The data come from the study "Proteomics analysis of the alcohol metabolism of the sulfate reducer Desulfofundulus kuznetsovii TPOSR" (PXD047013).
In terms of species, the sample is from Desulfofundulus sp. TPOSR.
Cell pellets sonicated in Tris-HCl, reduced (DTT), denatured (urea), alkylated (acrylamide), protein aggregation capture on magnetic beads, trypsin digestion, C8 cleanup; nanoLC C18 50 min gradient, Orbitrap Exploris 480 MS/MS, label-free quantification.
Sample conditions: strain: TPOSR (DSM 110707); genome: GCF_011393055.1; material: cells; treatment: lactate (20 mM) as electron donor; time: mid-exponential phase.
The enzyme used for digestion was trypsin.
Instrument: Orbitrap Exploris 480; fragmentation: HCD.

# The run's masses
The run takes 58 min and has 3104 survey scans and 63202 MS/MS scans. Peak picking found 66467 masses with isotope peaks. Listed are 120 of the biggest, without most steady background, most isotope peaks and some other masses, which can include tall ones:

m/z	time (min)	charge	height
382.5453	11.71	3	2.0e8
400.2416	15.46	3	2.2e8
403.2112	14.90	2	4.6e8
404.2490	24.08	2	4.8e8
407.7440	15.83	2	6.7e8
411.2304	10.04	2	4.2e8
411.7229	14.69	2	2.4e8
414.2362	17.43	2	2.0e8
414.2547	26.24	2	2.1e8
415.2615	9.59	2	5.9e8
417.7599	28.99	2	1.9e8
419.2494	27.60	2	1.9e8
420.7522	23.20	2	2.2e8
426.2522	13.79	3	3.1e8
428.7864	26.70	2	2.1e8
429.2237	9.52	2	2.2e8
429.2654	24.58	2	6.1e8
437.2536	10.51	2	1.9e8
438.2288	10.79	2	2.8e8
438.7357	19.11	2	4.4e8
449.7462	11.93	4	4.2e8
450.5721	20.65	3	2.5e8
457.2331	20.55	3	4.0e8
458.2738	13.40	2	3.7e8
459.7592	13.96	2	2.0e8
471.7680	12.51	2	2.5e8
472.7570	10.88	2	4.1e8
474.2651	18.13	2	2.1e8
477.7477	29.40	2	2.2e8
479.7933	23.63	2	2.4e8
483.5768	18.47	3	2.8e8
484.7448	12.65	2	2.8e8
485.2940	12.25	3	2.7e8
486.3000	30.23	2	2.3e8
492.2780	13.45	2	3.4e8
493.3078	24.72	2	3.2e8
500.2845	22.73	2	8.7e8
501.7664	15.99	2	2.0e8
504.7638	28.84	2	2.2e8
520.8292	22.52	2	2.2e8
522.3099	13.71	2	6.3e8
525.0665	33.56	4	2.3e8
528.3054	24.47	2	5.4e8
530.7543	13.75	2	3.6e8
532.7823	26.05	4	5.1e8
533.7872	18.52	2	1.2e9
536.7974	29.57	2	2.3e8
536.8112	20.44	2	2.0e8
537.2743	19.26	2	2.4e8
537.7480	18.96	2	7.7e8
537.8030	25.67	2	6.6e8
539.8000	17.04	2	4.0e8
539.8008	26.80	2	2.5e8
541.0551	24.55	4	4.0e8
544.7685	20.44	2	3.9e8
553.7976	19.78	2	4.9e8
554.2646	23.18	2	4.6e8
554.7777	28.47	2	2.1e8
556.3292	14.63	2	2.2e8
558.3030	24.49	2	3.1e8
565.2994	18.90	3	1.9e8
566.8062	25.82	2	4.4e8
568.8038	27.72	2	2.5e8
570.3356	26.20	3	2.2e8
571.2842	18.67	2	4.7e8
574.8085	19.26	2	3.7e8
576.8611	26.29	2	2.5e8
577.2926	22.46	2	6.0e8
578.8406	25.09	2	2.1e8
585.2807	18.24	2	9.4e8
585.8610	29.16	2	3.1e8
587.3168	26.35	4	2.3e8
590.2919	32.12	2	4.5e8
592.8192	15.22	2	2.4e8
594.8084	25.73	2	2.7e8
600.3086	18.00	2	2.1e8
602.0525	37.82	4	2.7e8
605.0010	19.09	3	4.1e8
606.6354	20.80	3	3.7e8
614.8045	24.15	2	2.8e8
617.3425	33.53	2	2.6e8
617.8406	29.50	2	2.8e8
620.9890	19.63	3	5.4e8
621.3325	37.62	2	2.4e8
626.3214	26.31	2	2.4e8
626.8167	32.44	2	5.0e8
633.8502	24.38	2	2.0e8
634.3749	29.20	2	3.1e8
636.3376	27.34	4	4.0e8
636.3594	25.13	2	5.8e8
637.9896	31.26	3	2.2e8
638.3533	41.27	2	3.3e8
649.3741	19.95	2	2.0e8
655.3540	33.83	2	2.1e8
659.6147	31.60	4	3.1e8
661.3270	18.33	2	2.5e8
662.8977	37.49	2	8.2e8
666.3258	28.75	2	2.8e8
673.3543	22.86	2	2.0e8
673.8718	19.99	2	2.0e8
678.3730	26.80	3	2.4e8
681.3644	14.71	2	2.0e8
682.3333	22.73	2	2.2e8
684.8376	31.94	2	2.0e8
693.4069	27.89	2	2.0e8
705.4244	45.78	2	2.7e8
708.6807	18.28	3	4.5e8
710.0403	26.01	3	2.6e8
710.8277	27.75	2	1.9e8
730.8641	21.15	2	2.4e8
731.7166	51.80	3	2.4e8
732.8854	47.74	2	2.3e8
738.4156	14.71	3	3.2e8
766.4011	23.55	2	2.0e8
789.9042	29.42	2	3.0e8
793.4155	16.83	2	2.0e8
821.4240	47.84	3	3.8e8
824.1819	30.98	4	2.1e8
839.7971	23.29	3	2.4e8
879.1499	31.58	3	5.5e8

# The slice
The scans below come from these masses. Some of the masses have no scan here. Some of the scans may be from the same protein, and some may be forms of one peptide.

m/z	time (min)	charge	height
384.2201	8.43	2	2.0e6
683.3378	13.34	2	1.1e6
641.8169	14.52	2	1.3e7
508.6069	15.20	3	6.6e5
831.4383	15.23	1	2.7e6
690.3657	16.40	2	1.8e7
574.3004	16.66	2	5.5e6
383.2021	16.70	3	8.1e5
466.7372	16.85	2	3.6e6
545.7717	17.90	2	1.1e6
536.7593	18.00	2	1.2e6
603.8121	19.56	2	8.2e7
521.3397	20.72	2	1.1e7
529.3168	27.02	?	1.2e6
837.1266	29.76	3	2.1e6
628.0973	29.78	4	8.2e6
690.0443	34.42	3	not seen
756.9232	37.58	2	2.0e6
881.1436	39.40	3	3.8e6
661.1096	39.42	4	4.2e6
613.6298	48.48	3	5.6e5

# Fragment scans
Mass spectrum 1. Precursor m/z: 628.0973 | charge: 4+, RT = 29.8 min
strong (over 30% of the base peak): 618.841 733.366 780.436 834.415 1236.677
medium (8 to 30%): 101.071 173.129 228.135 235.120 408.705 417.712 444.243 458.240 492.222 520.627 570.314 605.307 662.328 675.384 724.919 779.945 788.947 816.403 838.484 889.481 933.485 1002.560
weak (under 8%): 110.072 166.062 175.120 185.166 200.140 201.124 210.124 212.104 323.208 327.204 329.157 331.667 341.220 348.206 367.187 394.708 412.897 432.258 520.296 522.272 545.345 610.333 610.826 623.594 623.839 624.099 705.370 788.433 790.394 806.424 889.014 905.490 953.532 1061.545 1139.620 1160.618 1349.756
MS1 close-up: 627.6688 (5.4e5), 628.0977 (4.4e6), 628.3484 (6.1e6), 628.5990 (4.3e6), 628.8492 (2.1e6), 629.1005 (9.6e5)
Shortlist:
1. RGDYLGATVQVIPHITNEIKER	99%
Protein: CTP synthase (pyrG, A0A1M6KBS1, Desulfofundulus thermosubterraneus)
Interpreted peaks: immonium Q = 101.071 | immonium H = 110.072 | int TV-CO = 173.129 | y_1 = 175.120 | int VQ-CO = 200.140 | int TV = 201.124 | int VQ = 228.135 | int PH = 235.120 | int VQV = 327.204 | b_3 = 329.157 | b_6²⁺ = 331.667 | int QVI = 341.220 | int IPH = 348.206 | b_7²⁺ = 367.187 | b_8-H2O²⁺ = 408.705 | y_10³⁺ = 412.897 | b_8²⁺ = 417.712 | y_3 = 432.258 | b_9-H2O²⁺ = 458.240 | b_4 = 492.222 | b_10-H2O²⁺ = 522.272 | y_4 = 545.345 | y_9²⁺ = 570.314 | b_5 = 605.307 | y_10-NH3²⁺ = 610.333 | y_10²⁺ = 618.841 | p-H2O⁴⁺ = 623.594 | p-NH3⁴⁺ = 623.839 | b_6 = 662.328 | y_11²⁺ = 675.384 | a_7 = 705.370 | y_12²⁺ = 724.919 | b_7 = 733.366 | y_13-H2O²⁺ = 779.945 | y_13-NH3²⁺ = 780.436 | y_6 = 788.433 | y_13²⁺ = 788.947 | a_8 = 806.424 | b_8-H2O = 816.403 | b_8 = 834.415 | y_14²⁺ = 838.484 | y_15²⁺ = 889.014 | y_7 = 889.481 | a_9 = 905.490 | b_9 = 933.485 | y_8 = 1002.560 | b_10 = 1061.545 | y_9 = 1139.620 | b_11 = 1160.618 | y_10 = 1236.677 | y_11 = 1349.756

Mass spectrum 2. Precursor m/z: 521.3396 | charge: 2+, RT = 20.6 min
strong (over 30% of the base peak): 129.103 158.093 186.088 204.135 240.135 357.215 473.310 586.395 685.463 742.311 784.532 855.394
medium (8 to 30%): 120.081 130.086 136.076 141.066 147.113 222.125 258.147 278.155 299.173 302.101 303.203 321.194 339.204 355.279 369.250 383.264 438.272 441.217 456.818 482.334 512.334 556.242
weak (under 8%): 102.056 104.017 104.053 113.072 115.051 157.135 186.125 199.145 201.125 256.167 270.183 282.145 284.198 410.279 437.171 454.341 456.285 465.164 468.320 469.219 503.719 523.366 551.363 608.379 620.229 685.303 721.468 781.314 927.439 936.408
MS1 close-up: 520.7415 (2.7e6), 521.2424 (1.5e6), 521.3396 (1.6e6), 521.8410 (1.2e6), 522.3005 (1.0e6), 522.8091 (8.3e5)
Shortlist:
1. EKVVIGLVGK	99%
Protein: CTP synthase (pyrG, A0A1M6KBS1, Desulfofundulus thermosubterraneus)
Interpreted peaks: a_1 = 102.056 | y_1-H2O = 129.103 | y_1-NH3 = 130.086 | y_1 = 147.113 | y_2-H2O = 186.125 | int VV = 199.145 | y_2 = 204.135 | b_2-H2O = 240.135 | b_2 = 258.147 | int VIG = 270.183 | int IGL = 284.198 | y_3 = 303.203 | b_3-H2O = 339.204 | b_3 = 357.215 | int VVIG = 369.250 | int VIGL = 383.264 | b_4-H2O = 438.272 | b_4 = 456.285 | y_9²⁺ = 456.818 | y_5 = 473.310 | p-H2O²⁺ = 512.334 | y_6 = 586.395 | b_6-H2O = 608.379 | y_7 = 685.463 | b_7-H2O = 721.468 | y_8 = 784.532

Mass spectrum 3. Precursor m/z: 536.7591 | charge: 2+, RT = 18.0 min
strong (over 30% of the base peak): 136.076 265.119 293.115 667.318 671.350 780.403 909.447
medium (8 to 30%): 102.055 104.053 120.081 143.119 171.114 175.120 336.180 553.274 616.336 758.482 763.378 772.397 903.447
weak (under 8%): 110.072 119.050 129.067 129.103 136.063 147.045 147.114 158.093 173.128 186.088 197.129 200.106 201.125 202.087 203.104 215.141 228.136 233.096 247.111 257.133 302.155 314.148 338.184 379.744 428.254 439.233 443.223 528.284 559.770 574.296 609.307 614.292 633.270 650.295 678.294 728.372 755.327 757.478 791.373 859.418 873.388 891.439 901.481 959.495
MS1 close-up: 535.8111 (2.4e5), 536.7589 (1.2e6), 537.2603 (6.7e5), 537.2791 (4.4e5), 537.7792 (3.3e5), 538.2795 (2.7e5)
Shortlist:
1. YELNNTYR	99%
Protein: CTP synthase (pyrG, A0A1M6KBS1, Desulfofundulus thermosubterraneus)
Interpreted peaks: immonium E = 102.055 | immonium Y = 136.076 | y_1-NH3 = 158.093 | y_1 = 175.120 | int LN = 228.136 | a_2 = 265.119 | b_2 = 293.115 | y_2 = 338.184 | y_3 = 439.233 | int LNNT = 443.223 | y_4 = 553.274 | y_5-NH3 = 650.295 | y_5 = 667.318 | y_6-NH3 = 763.378 | y_6 = 780.403 | y_7-H2O = 891.439 | y_7 = 909.447

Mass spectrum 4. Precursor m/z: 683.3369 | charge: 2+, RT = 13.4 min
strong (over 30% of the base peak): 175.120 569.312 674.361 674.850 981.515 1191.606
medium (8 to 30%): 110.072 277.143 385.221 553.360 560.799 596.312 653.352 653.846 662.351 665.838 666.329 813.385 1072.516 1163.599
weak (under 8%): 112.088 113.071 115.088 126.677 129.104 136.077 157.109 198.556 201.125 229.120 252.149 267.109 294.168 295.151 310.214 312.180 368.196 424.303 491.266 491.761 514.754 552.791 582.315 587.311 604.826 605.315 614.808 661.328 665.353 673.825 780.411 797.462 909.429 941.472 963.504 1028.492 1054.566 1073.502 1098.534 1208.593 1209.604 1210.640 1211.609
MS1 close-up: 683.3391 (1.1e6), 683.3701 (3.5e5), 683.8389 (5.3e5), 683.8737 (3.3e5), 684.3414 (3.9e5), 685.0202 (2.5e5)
Relative to scan 3, this peptide measures about 293.16 Da heavier. The peaks in common include scan 3's y_1, y_6 and y_7.
Shortlist:
1. HRYELNNTYR	99%
Protein: CTP synthase (pyrG, A0A1M6KBS1, Desulfofundulus thermosubterraneus)
Interpreted peaks: immonium H = 110.072 | immonium R-NH3 = 112.088 | immonium Y = 136.077 | y_1-H2O = 157.109 | y_1 = 175.120 | b_2-NH3 = 277.143 | b_2 = 294.168 | b_8²⁺ = 514.754 | y_9²⁺ = 614.808 | y_6 = 780.411 | b_6 = 813.385 | y_7 = 909.429 | b_8 = 1028.492 | y_8 = 1072.516

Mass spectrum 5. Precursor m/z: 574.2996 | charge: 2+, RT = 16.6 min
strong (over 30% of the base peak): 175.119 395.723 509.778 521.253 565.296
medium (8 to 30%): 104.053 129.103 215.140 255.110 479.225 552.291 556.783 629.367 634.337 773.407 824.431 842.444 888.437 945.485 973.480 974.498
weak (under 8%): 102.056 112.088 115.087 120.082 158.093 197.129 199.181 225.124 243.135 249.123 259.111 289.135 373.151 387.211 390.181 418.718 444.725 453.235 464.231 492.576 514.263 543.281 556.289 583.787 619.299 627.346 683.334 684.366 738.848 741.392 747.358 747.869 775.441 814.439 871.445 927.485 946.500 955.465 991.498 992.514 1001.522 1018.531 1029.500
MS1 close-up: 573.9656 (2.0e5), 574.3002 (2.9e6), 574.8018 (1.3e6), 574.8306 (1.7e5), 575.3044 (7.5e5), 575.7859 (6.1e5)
Shortlist:
1. ELDRLGGTMR	99%
Protein: CTP synthase (pyrG, A0A1M6KBS1, Desulfofundulus thermosubterraneus)
Interpreted peaks: a_1 = 102.056 | immonium M = 104.053 | immonium R-NH3 = 112.088 | y_1-NH3 = 158.093 | y_1 = 175.119 | a_2 = 215.140 | b_2-H2O = 225.124 | b_2 = 243.135 | y_2-NH3 = 289.135 | y_7-NH3²⁺ = 387.211 | y_3-NH3 = 390.181 | y_7²⁺ = 395.723 | y_8-NH3²⁺ = 444.725 | y_8²⁺ = 453.235 | y_4 = 464.231 | y_9²⁺ = 509.778 | b_4 = 514.263 | y_5 = 521.253 | p-H2O²⁺ = 565.296 | b_5 = 627.346 | y_6 = 634.337 | b_6 = 684.366 | b_7 = 741.392 | y_7-NH3 = 773.407 | a_8 = 814.439 | b_8-H2O = 824.431 | b_8 = 842.444 | y_8-NH3 = 888.437 | a_9 = 945.485 | b_9-H2O = 955.465 | b_9 = 973.480 | y_9-NH3 = 1001.522

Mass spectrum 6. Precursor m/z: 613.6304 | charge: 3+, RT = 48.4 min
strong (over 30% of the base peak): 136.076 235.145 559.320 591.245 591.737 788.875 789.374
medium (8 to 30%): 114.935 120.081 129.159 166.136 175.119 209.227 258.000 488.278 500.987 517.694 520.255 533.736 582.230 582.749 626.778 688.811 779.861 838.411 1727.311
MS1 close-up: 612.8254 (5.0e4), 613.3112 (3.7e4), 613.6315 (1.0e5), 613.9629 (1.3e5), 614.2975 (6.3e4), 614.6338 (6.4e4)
Shortlist:
1. YVSLPDAYFSVAEALR + a calcium ion in place of two protons (+37.947 Da) (site open)	40%
2. anything else	60%
Protein: CTP synthase (pyrG, A0A1M6KBS1, Desulfofundulus thermosubterraneus), if the peptide is right
Interpreted peaks: immonium F = 120.081 | immonium Y = 136.076 | y_1 = 175.119 | a_2 = 235.145 | y_4 = 488.278 | y_5 = 559.320 | y_12²⁺ = 688.811 | y_14-H2O²⁺ = 779.861 | y_14²⁺ = 788.875 | y_14²⁺ isotope = 789.374 | y_15²⁺ = 838.411

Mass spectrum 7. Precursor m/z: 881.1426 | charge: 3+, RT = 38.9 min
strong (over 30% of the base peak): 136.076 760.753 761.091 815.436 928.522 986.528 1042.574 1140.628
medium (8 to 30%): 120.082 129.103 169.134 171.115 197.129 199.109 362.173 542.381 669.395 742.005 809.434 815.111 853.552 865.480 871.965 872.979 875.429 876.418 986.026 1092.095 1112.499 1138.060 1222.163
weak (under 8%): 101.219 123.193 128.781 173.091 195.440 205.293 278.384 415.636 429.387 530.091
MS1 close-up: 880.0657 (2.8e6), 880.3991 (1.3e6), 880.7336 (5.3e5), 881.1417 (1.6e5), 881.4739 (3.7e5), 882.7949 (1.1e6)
Shortlist:
1. TPYPVIDLLPEQKELDRLGGTMR	90%
Protein: CTP synthase (pyrG, A0A1M6KBS1, Desulfofundulus thermosubterraneus)
Interpreted peaks: immonium Y = 136.076 | int PV-CO = 169.134 | a_2 = 171.115 | int PV = 197.129 | b_2 = 199.109 | b_3 = 362.173 | y_20³⁺ = 760.753 | y_20³⁺ isotope = 761.091 | y_21³⁺ = 815.111 | y_14²⁺ = 815.436 | y_15²⁺ = 871.965 | y_16²⁺ = 928.522 | y_17²⁺ = 986.026 | y_17²⁺ isotope = 986.528 | y_18²⁺ = 1042.574 | y_19²⁺ = 1092.095 | y_20²⁺ = 1140.628 | y_21²⁺ = 1222.163

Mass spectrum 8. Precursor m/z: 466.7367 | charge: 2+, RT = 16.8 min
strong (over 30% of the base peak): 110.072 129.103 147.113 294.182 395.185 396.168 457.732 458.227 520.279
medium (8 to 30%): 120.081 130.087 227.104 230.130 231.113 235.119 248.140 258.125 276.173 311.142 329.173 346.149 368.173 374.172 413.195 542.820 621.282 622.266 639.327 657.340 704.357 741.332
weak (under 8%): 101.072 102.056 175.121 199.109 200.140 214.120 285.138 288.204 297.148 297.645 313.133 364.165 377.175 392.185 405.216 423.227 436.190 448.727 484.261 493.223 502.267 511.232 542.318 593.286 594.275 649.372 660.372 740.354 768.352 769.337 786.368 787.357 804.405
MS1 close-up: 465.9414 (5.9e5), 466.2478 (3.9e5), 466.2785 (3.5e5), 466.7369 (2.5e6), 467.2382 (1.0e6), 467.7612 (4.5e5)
Shortlist:
1. QFHPEFK	99%
Protein: CTP synthase (pyrG, A0A1M6KBS1, Desulfofundulus thermosubterraneus)
Interpreted peaks: a_1 = 101.072 | immonium E = 102.056 | immonium H = 110.072 | immonium F = 120.081 | y_1-H2O = 129.103 | y_1-NH3 = 130.087 | y_1 = 147.113 | int PE-CO = 199.109 | int PE = 227.104 | int HP = 235.119 | a_2 = 248.140 | b_2-H2O = 258.125 | y_2-H2O = 276.173 | int FH = 285.138 | y_2 = 294.182 | b_5-H2O²⁺ = 311.142 | y_5²⁺ = 329.173 | int HPE = 364.165 | int PEF = 374.172 | b_3-H2O = 395.185 | b_3-NH3 = 396.168 | y_3-H2O = 405.216 | b_3 = 413.195 | y_3 = 423.227 | p-H2O²⁺ = 457.732 | p-NH3²⁺ = 458.227 | b_4-NH3 = 493.223 | y_4-H2O = 502.267 | int FHPE = 511.232 | y_4 = 520.279 | b_5-H2O = 621.282 | b_5-NH3 = 622.266 | y_5-H2O = 639.327 | y_5 = 657.340 | b_6-H2O = 768.352 | b_6-NH3 = 769.337 | b_6 = 786.368 | y_6 = 804.405

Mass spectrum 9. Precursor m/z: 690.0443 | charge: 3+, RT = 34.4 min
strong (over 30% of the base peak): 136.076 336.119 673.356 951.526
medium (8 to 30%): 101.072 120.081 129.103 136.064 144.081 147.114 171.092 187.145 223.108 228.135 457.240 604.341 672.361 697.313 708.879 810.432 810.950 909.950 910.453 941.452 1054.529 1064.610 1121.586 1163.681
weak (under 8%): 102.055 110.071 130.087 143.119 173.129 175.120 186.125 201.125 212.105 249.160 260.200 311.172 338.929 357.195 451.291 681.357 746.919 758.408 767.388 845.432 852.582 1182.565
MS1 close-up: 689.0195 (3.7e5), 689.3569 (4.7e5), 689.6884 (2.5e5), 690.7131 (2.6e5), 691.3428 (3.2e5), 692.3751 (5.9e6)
Shortlist:
1. GDYLGATVQVIPHITNEIK	90%
Protein: CTP synthase (pyrG, A0A1M6KBS1, Desulfofundulus thermosubterraneus)
Interpreted peaks: immonium Q = 101.072 | immonium E = 102.055 | immonium H = 110.071 | y_1-H2O = 129.103 | y_1-NH3 = 130.087 | immonium Y = 136.076 | y_1 = 147.114 | y_2 = 260.200 | b_3 = 336.119 | y_5 = 604.341 | y_8 = 951.526 | y_9 = 1064.610 | y_10 = 1163.681

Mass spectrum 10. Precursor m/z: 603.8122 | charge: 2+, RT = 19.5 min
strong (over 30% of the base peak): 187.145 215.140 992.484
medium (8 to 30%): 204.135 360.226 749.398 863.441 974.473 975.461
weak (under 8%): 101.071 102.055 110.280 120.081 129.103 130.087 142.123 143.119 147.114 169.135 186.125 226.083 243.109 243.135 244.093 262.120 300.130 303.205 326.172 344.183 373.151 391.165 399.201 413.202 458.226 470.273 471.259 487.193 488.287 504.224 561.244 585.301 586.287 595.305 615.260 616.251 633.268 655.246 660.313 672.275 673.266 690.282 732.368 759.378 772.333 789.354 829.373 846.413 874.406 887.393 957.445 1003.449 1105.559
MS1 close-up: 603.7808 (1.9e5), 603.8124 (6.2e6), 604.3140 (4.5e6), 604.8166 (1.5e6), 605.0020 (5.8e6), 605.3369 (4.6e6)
Shortlist:
1. TLENFNQGVGK	99%
Protein: Alkylhydroperoxidase AhpD family core domain-containing protein (SAMN02745219_02381, A0A1M6INU3, Desulfofundulus thermosubterraneus)
Interpreted peaks: immonium Q = 101.071 | immonium E = 102.055 | immonium F = 120.081 | y_1-H2O = 129.103 | y_1-NH3 = 130.087 | y_1 = 147.114 | y_2-H2O = 186.125 | a_2 = 187.145 | y_2 = 204.135 | b_2 = 215.140 | int EN-H2O = 226.083 | int NQ = 243.109 | int LE = 243.135 | int EN = 244.093 | int NF = 262.120 | int NQG = 300.130 | y_3 = 303.205 | b_3-H2O = 326.172 | b_3 = 344.183 | y_4 = 360.226 | int ENF-H2O = 373.151 | int ENF = 391.165 | int NQGV = 399.201 | b_4 = 458.226 | y_5-NH3 = 471.259 | y_5 = 488.287 | int NFNQ = 504.224 | y_6-NH3 = 585.301 | y_7-NH3 = 732.368 | y_7 = 749.398 | y_8-NH3 = 846.413 | y_8 = 863.441 | b_8-NH3 = 887.393 | y_9-H2O = 974.473 | y_9-NH3 = 975.461 | y_9 = 992.484 | y_10 = 1105.559

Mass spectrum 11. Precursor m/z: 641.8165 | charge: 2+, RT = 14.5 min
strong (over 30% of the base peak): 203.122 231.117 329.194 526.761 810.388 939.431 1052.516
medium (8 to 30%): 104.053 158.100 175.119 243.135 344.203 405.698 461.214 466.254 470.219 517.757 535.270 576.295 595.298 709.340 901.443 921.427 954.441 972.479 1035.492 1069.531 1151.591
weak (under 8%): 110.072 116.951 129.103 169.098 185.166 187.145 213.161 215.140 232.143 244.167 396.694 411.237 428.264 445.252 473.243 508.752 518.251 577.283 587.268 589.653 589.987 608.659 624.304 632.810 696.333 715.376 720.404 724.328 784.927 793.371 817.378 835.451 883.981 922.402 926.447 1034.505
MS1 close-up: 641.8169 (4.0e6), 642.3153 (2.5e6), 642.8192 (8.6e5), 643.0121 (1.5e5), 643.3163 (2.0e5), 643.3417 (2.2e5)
Shortlist:
1. MVLETNEHPGR	99%
Protein: Pyrroline-5-carboxylate reductase (proC, A0A1M6CFV4, Desulfofundulus thermosubterraneus)
Interpreted peaks: immonium M = 104.053 | immonium H = 110.072 | y_1 = 175.119 | int VL-CO = 185.166 | a_2 = 203.122 | int VL = 213.161 | int LE-CO = 215.140 | b_2 = 231.117 | y_2 = 232.143 | int LE = 243.135 | y_3 = 329.194 | b_3 = 344.203 | y_7-H2O²⁺ = 396.694 | y_7²⁺ = 405.698 | a_4 = 445.252 | y_8-H2O²⁺ = 461.214 | y_4 = 466.254 | y_8²⁺ = 470.219 | b_4 = 473.243 | y_9-H2O²⁺ = 517.757 | y_9-NH3²⁺ = 518.251 | y_9²⁺ = 526.761 | y_10²⁺ = 576.295 | y_5-H2O = 577.283 | y_5 = 595.298 | p-H2O²⁺ = 632.810 | y_6 = 709.340 | y_7 = 810.388 | b_7 = 817.378 | y_8-H2O = 921.427 | y_8-NH3 = 922.402 | a_8 = 926.447 | y_8 = 939.431 | b_8 = 954.441 | y_9-H2O = 1034.505 | y_9-NH3 = 1035.492 | y_9 = 1052.516 | y_10 = 1151.591

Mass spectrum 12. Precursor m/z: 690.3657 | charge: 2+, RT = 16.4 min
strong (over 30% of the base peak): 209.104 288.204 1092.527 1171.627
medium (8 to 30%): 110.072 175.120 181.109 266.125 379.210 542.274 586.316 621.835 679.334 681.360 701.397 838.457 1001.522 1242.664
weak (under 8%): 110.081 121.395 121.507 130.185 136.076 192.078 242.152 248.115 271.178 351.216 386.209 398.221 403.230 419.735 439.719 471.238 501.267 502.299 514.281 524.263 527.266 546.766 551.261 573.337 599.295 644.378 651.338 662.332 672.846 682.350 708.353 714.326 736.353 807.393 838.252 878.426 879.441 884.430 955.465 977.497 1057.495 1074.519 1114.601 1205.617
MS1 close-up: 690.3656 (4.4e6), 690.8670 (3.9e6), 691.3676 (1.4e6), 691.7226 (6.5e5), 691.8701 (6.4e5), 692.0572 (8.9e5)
Shortlist:
1. HAGLYHGAAVDIR	99%
Protein: CTP synthase (pyrG, A0A1M6KBS1, Desulfofundulus thermosubterraneus)
Interpreted peaks: immonium H = 110.072 | immonium Y = 136.076 | y_1 = 175.120 | a_2 = 181.109 | b_2 = 209.104 | int AGL = 242.152 | b_3-H2O = 248.115 | b_3 = 266.125 | y_2-NH3 = 271.178 | y_2 = 288.204 | a_4 = 351.216 | b_4 = 379.210 | y_3-NH3 = 386.209 | y_3 = 403.230 | y_8²⁺ = 419.735 | b_9²⁺ = 439.719 | int GLYH = 471.238 | y_9²⁺ = 501.267 | y_4 = 502.299 | a_5 = 514.281 | b_5-H2O = 524.263 | b_5 = 542.274 | b_11²⁺ = 546.766 | y_5 = 573.337 | y_11²⁺ = 586.316 | y_12²⁺ = 621.835 | y_6 = 644.378 | a_6 = 651.338 | b_6 = 679.334 | p-H2O²⁺ = 681.360 | y_7 = 701.397 | b_7 = 736.353 | b_8 = 807.393 | y_8 = 838.457 | b_9 = 878.426 | b_10 = 977.497 | y_9 = 1001.522 | b_11-H2O = 1074.519 | b_11 = 1092.527 | y_10 = 1114.601 | y_11 = 1171.627 | b_12 = 1205.617 | y_12 = 1242.664

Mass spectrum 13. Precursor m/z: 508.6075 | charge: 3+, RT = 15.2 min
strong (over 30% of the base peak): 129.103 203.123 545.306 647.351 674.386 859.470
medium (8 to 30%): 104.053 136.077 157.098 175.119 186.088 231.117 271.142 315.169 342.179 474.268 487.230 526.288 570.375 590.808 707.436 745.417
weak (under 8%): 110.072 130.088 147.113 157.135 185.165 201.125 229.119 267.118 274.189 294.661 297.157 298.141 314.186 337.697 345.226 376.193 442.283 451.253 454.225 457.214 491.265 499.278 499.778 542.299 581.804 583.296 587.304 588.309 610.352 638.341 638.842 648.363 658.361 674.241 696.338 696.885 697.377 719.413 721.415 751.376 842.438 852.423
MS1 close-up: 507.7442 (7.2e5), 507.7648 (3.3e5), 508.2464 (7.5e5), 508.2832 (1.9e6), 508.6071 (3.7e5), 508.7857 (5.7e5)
Relative to scan 11, the neutral mass is about 241.18 Da heavier. Shared peaks include that scan's b_2. Moved by the same mass, divided by the ion's charge: scan 11's y_3 to 570.375 (y_5 here), y_4 to 707.436 (y_6 here), y_7²⁺ to 526.288 (y_9²⁺ here), y_8²⁺ to 590.808 (y_10²⁺ here), y_9²⁺ to 647.351 (y_11²⁺ here).
Shortlist:
1. MVLETNEHPGRLK	99%
Protein: Pyrroline-5-carboxylate reductase (proC, A0A1M6CFV4, Desulfofundulus thermosubterraneus)
Interpreted peaks: immonium M = 104.053 | immonium H = 110.072 | y_1-H2O = 129.103 | y_1-NH3 = 130.088 | y_1 = 147.113 | a_2 = 203.123 | b_2 = 231.117 | y_9²⁺ = 526.288 | y_5 = 570.375 | y_10-H2O²⁺ = 581.804 | y_10²⁺ = 590.808 | y_11-H2O²⁺ = 638.341 | y_11-NH3²⁺ = 638.842 | y_11²⁺ = 647.351 | y_12²⁺ = 696.885 | y_6 = 707.436

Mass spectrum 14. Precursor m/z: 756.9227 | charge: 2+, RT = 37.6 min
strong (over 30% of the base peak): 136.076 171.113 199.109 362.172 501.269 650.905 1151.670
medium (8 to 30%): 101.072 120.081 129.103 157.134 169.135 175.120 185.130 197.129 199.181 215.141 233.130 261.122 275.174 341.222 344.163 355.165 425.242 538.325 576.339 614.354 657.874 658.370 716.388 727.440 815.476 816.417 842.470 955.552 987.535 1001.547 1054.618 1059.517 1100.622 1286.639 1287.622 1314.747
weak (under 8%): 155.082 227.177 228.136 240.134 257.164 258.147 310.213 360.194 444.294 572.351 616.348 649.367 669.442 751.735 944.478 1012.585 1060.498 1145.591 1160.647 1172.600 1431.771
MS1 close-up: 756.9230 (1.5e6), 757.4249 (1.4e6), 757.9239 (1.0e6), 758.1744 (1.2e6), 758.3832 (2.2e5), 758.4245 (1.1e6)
Compared with scan 7, the neutral mass is about 1128.58 Da lighter. The peaks in common include that scan's b_2 and b_3. Moved by the same mass, divided by the ion's charge: that scan's y_20²⁺ to 576.339 (y_10²⁺ here), y_21²⁺ to 657.874 (y_11²⁺ here).
Shortlist:
1. TPYPVIDLLPEQK	99%
Protein: CTP synthase (pyrG, A0A1M6KBS1, Desulfofundulus thermosubterraneus)
Interpreted peaks: immonium Q = 101.072 | y_1-H2O = 129.103 | immonium Y = 136.076 | int PV-CO = 169.135 | a_2 = 171.113 | int PV = 197.129 | b_2 = 199.109 | int LL-CO = 199.181 | int LL = 227.177 | y_2-H2O = 257.164 | y_2-NH3 = 258.147 | y_2 = 275.174 | int PVI = 310.213 | b_3-H2O = 344.163 | int PEQ = 355.165 | int YPV = 360.194 | b_3 = 362.172 | int PVID = 425.242 | y_4 = 501.269 | int PVIDL = 538.325 | y_10²⁺ = 576.339 | y_5 = 614.354 | y_11-NH3²⁺ = 649.367 | y_11²⁺ = 657.874 | y_11²⁺ isotope = 658.370 | y_6 = 727.440 | y_7 = 842.470 | y_8 = 955.552 | b_9 = 1012.585 | y_9 = 1054.618 | y_10 = 1151.670 | y_11 = 1314.747

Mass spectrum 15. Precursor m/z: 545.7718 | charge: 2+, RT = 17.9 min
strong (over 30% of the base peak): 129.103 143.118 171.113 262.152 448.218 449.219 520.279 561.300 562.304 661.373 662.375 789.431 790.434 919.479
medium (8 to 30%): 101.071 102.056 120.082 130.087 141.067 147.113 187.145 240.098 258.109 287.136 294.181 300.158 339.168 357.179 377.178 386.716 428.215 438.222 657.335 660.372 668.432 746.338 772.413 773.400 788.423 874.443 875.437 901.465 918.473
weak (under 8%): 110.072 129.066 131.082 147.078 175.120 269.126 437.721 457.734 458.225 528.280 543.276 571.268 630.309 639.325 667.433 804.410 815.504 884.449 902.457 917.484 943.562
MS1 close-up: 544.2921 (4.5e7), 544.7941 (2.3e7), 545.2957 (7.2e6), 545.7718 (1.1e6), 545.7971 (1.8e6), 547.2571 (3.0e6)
Against scan 8, the neutral mass is about 158.07 Da heavier. The peaks in common include that scan's y_1, y_2, y_4, y_5 and y_6. Shifted by that mass: scan 8's b_3 to 571.268 (b_5 here).
Shortlist:
1. GTQFHPEFK	85%
2. anything else	15%
Protein: CTP synthase (pyrG, A0A1M6KBS1, Desulfofundulus thermosubterraneus)
Interpreted peaks: immonium Q = 101.071 | immonium E = 102.056 | immonium H = 110.072 | immonium F = 120.082 | y_1-H2O = 129.103 | y_1-NH3 = 130.087 | a_2 = 131.082 | b_2-H2O = 141.067 | y_1 = 147.113 | b_3-H2O = 269.126 | b_3 = 287.136 | y_2 = 294.181 | y_7-H2O²⁺ = 457.734 | y_7-NH3²⁺ = 458.225 | y_4 = 520.279 | b_5 = 571.268 | y_5-H2O = 639.325 | y_5 = 657.335 | y_6 = 804.410

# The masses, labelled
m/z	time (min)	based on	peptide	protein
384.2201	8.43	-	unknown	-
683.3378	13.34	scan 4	HRYELNNTYR	pyrG
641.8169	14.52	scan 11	MVLETNEHPGR	proC
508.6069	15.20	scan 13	MVLETNEHPGRLK	proC
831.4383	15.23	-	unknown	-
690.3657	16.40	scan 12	HAGLYHGAAVDIR	pyrG
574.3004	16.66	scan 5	ELDRLGGTMR	pyrG
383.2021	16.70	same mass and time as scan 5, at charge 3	ELDRLGGTMR	pyrG
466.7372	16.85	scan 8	QFHPEFK	pyrG
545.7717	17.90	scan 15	GTQFHPEFK	pyrG
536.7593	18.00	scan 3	YELNNTYR	pyrG
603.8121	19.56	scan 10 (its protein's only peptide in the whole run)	TLENFNQGVGK	Alkylhydroperoxidase AhpD family core domain-containing protein (A0A1M6INU3) (rests on one peptide)
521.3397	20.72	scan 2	EKVVIGLVGK	pyrG
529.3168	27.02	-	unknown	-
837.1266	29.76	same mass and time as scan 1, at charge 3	RGDYLGATVQVIPHITNEIKER	pyrG
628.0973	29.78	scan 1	RGDYLGATVQVIPHITNEIKER	pyrG
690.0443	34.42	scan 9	GDYLGATVQVIPHITNEIK	pyrG
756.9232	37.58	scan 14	TPYPVIDLLPEQK	pyrG
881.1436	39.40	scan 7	TPYPVIDLLPEQKELDRLGGTMR	pyrG
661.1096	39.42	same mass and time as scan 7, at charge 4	TPYPVIDLLPEQKELDRLGGTMR	pyrG
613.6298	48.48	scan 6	YVSLPDAYFSVAEALR plus a calcium ion in place of two protons (+37.947 Da), site not determined (only a guess)	pyrG, if the peptide is right

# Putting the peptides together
- Scans 1, 2, 3, 4, 5, 7, 8, 9, 12, 14 and 15: 11 peptides of CTP synthase (pyrG, A0A1M6KBS1, Desulfofundulus thermosubterraneus). These scans cover residues 104-125, 289-298, 315-327, 410-432, 461-470 and 503-511 of its 536 residues. Scan 6 may belong here too.
- Scans 11 and 13: 2 peptides of Pyrroline-5-carboxylate reductase (proC, A0A1M6CFV4, Desulfofundulus thermosubterraneus). These scans cover residues 216-228 of its 273 residues.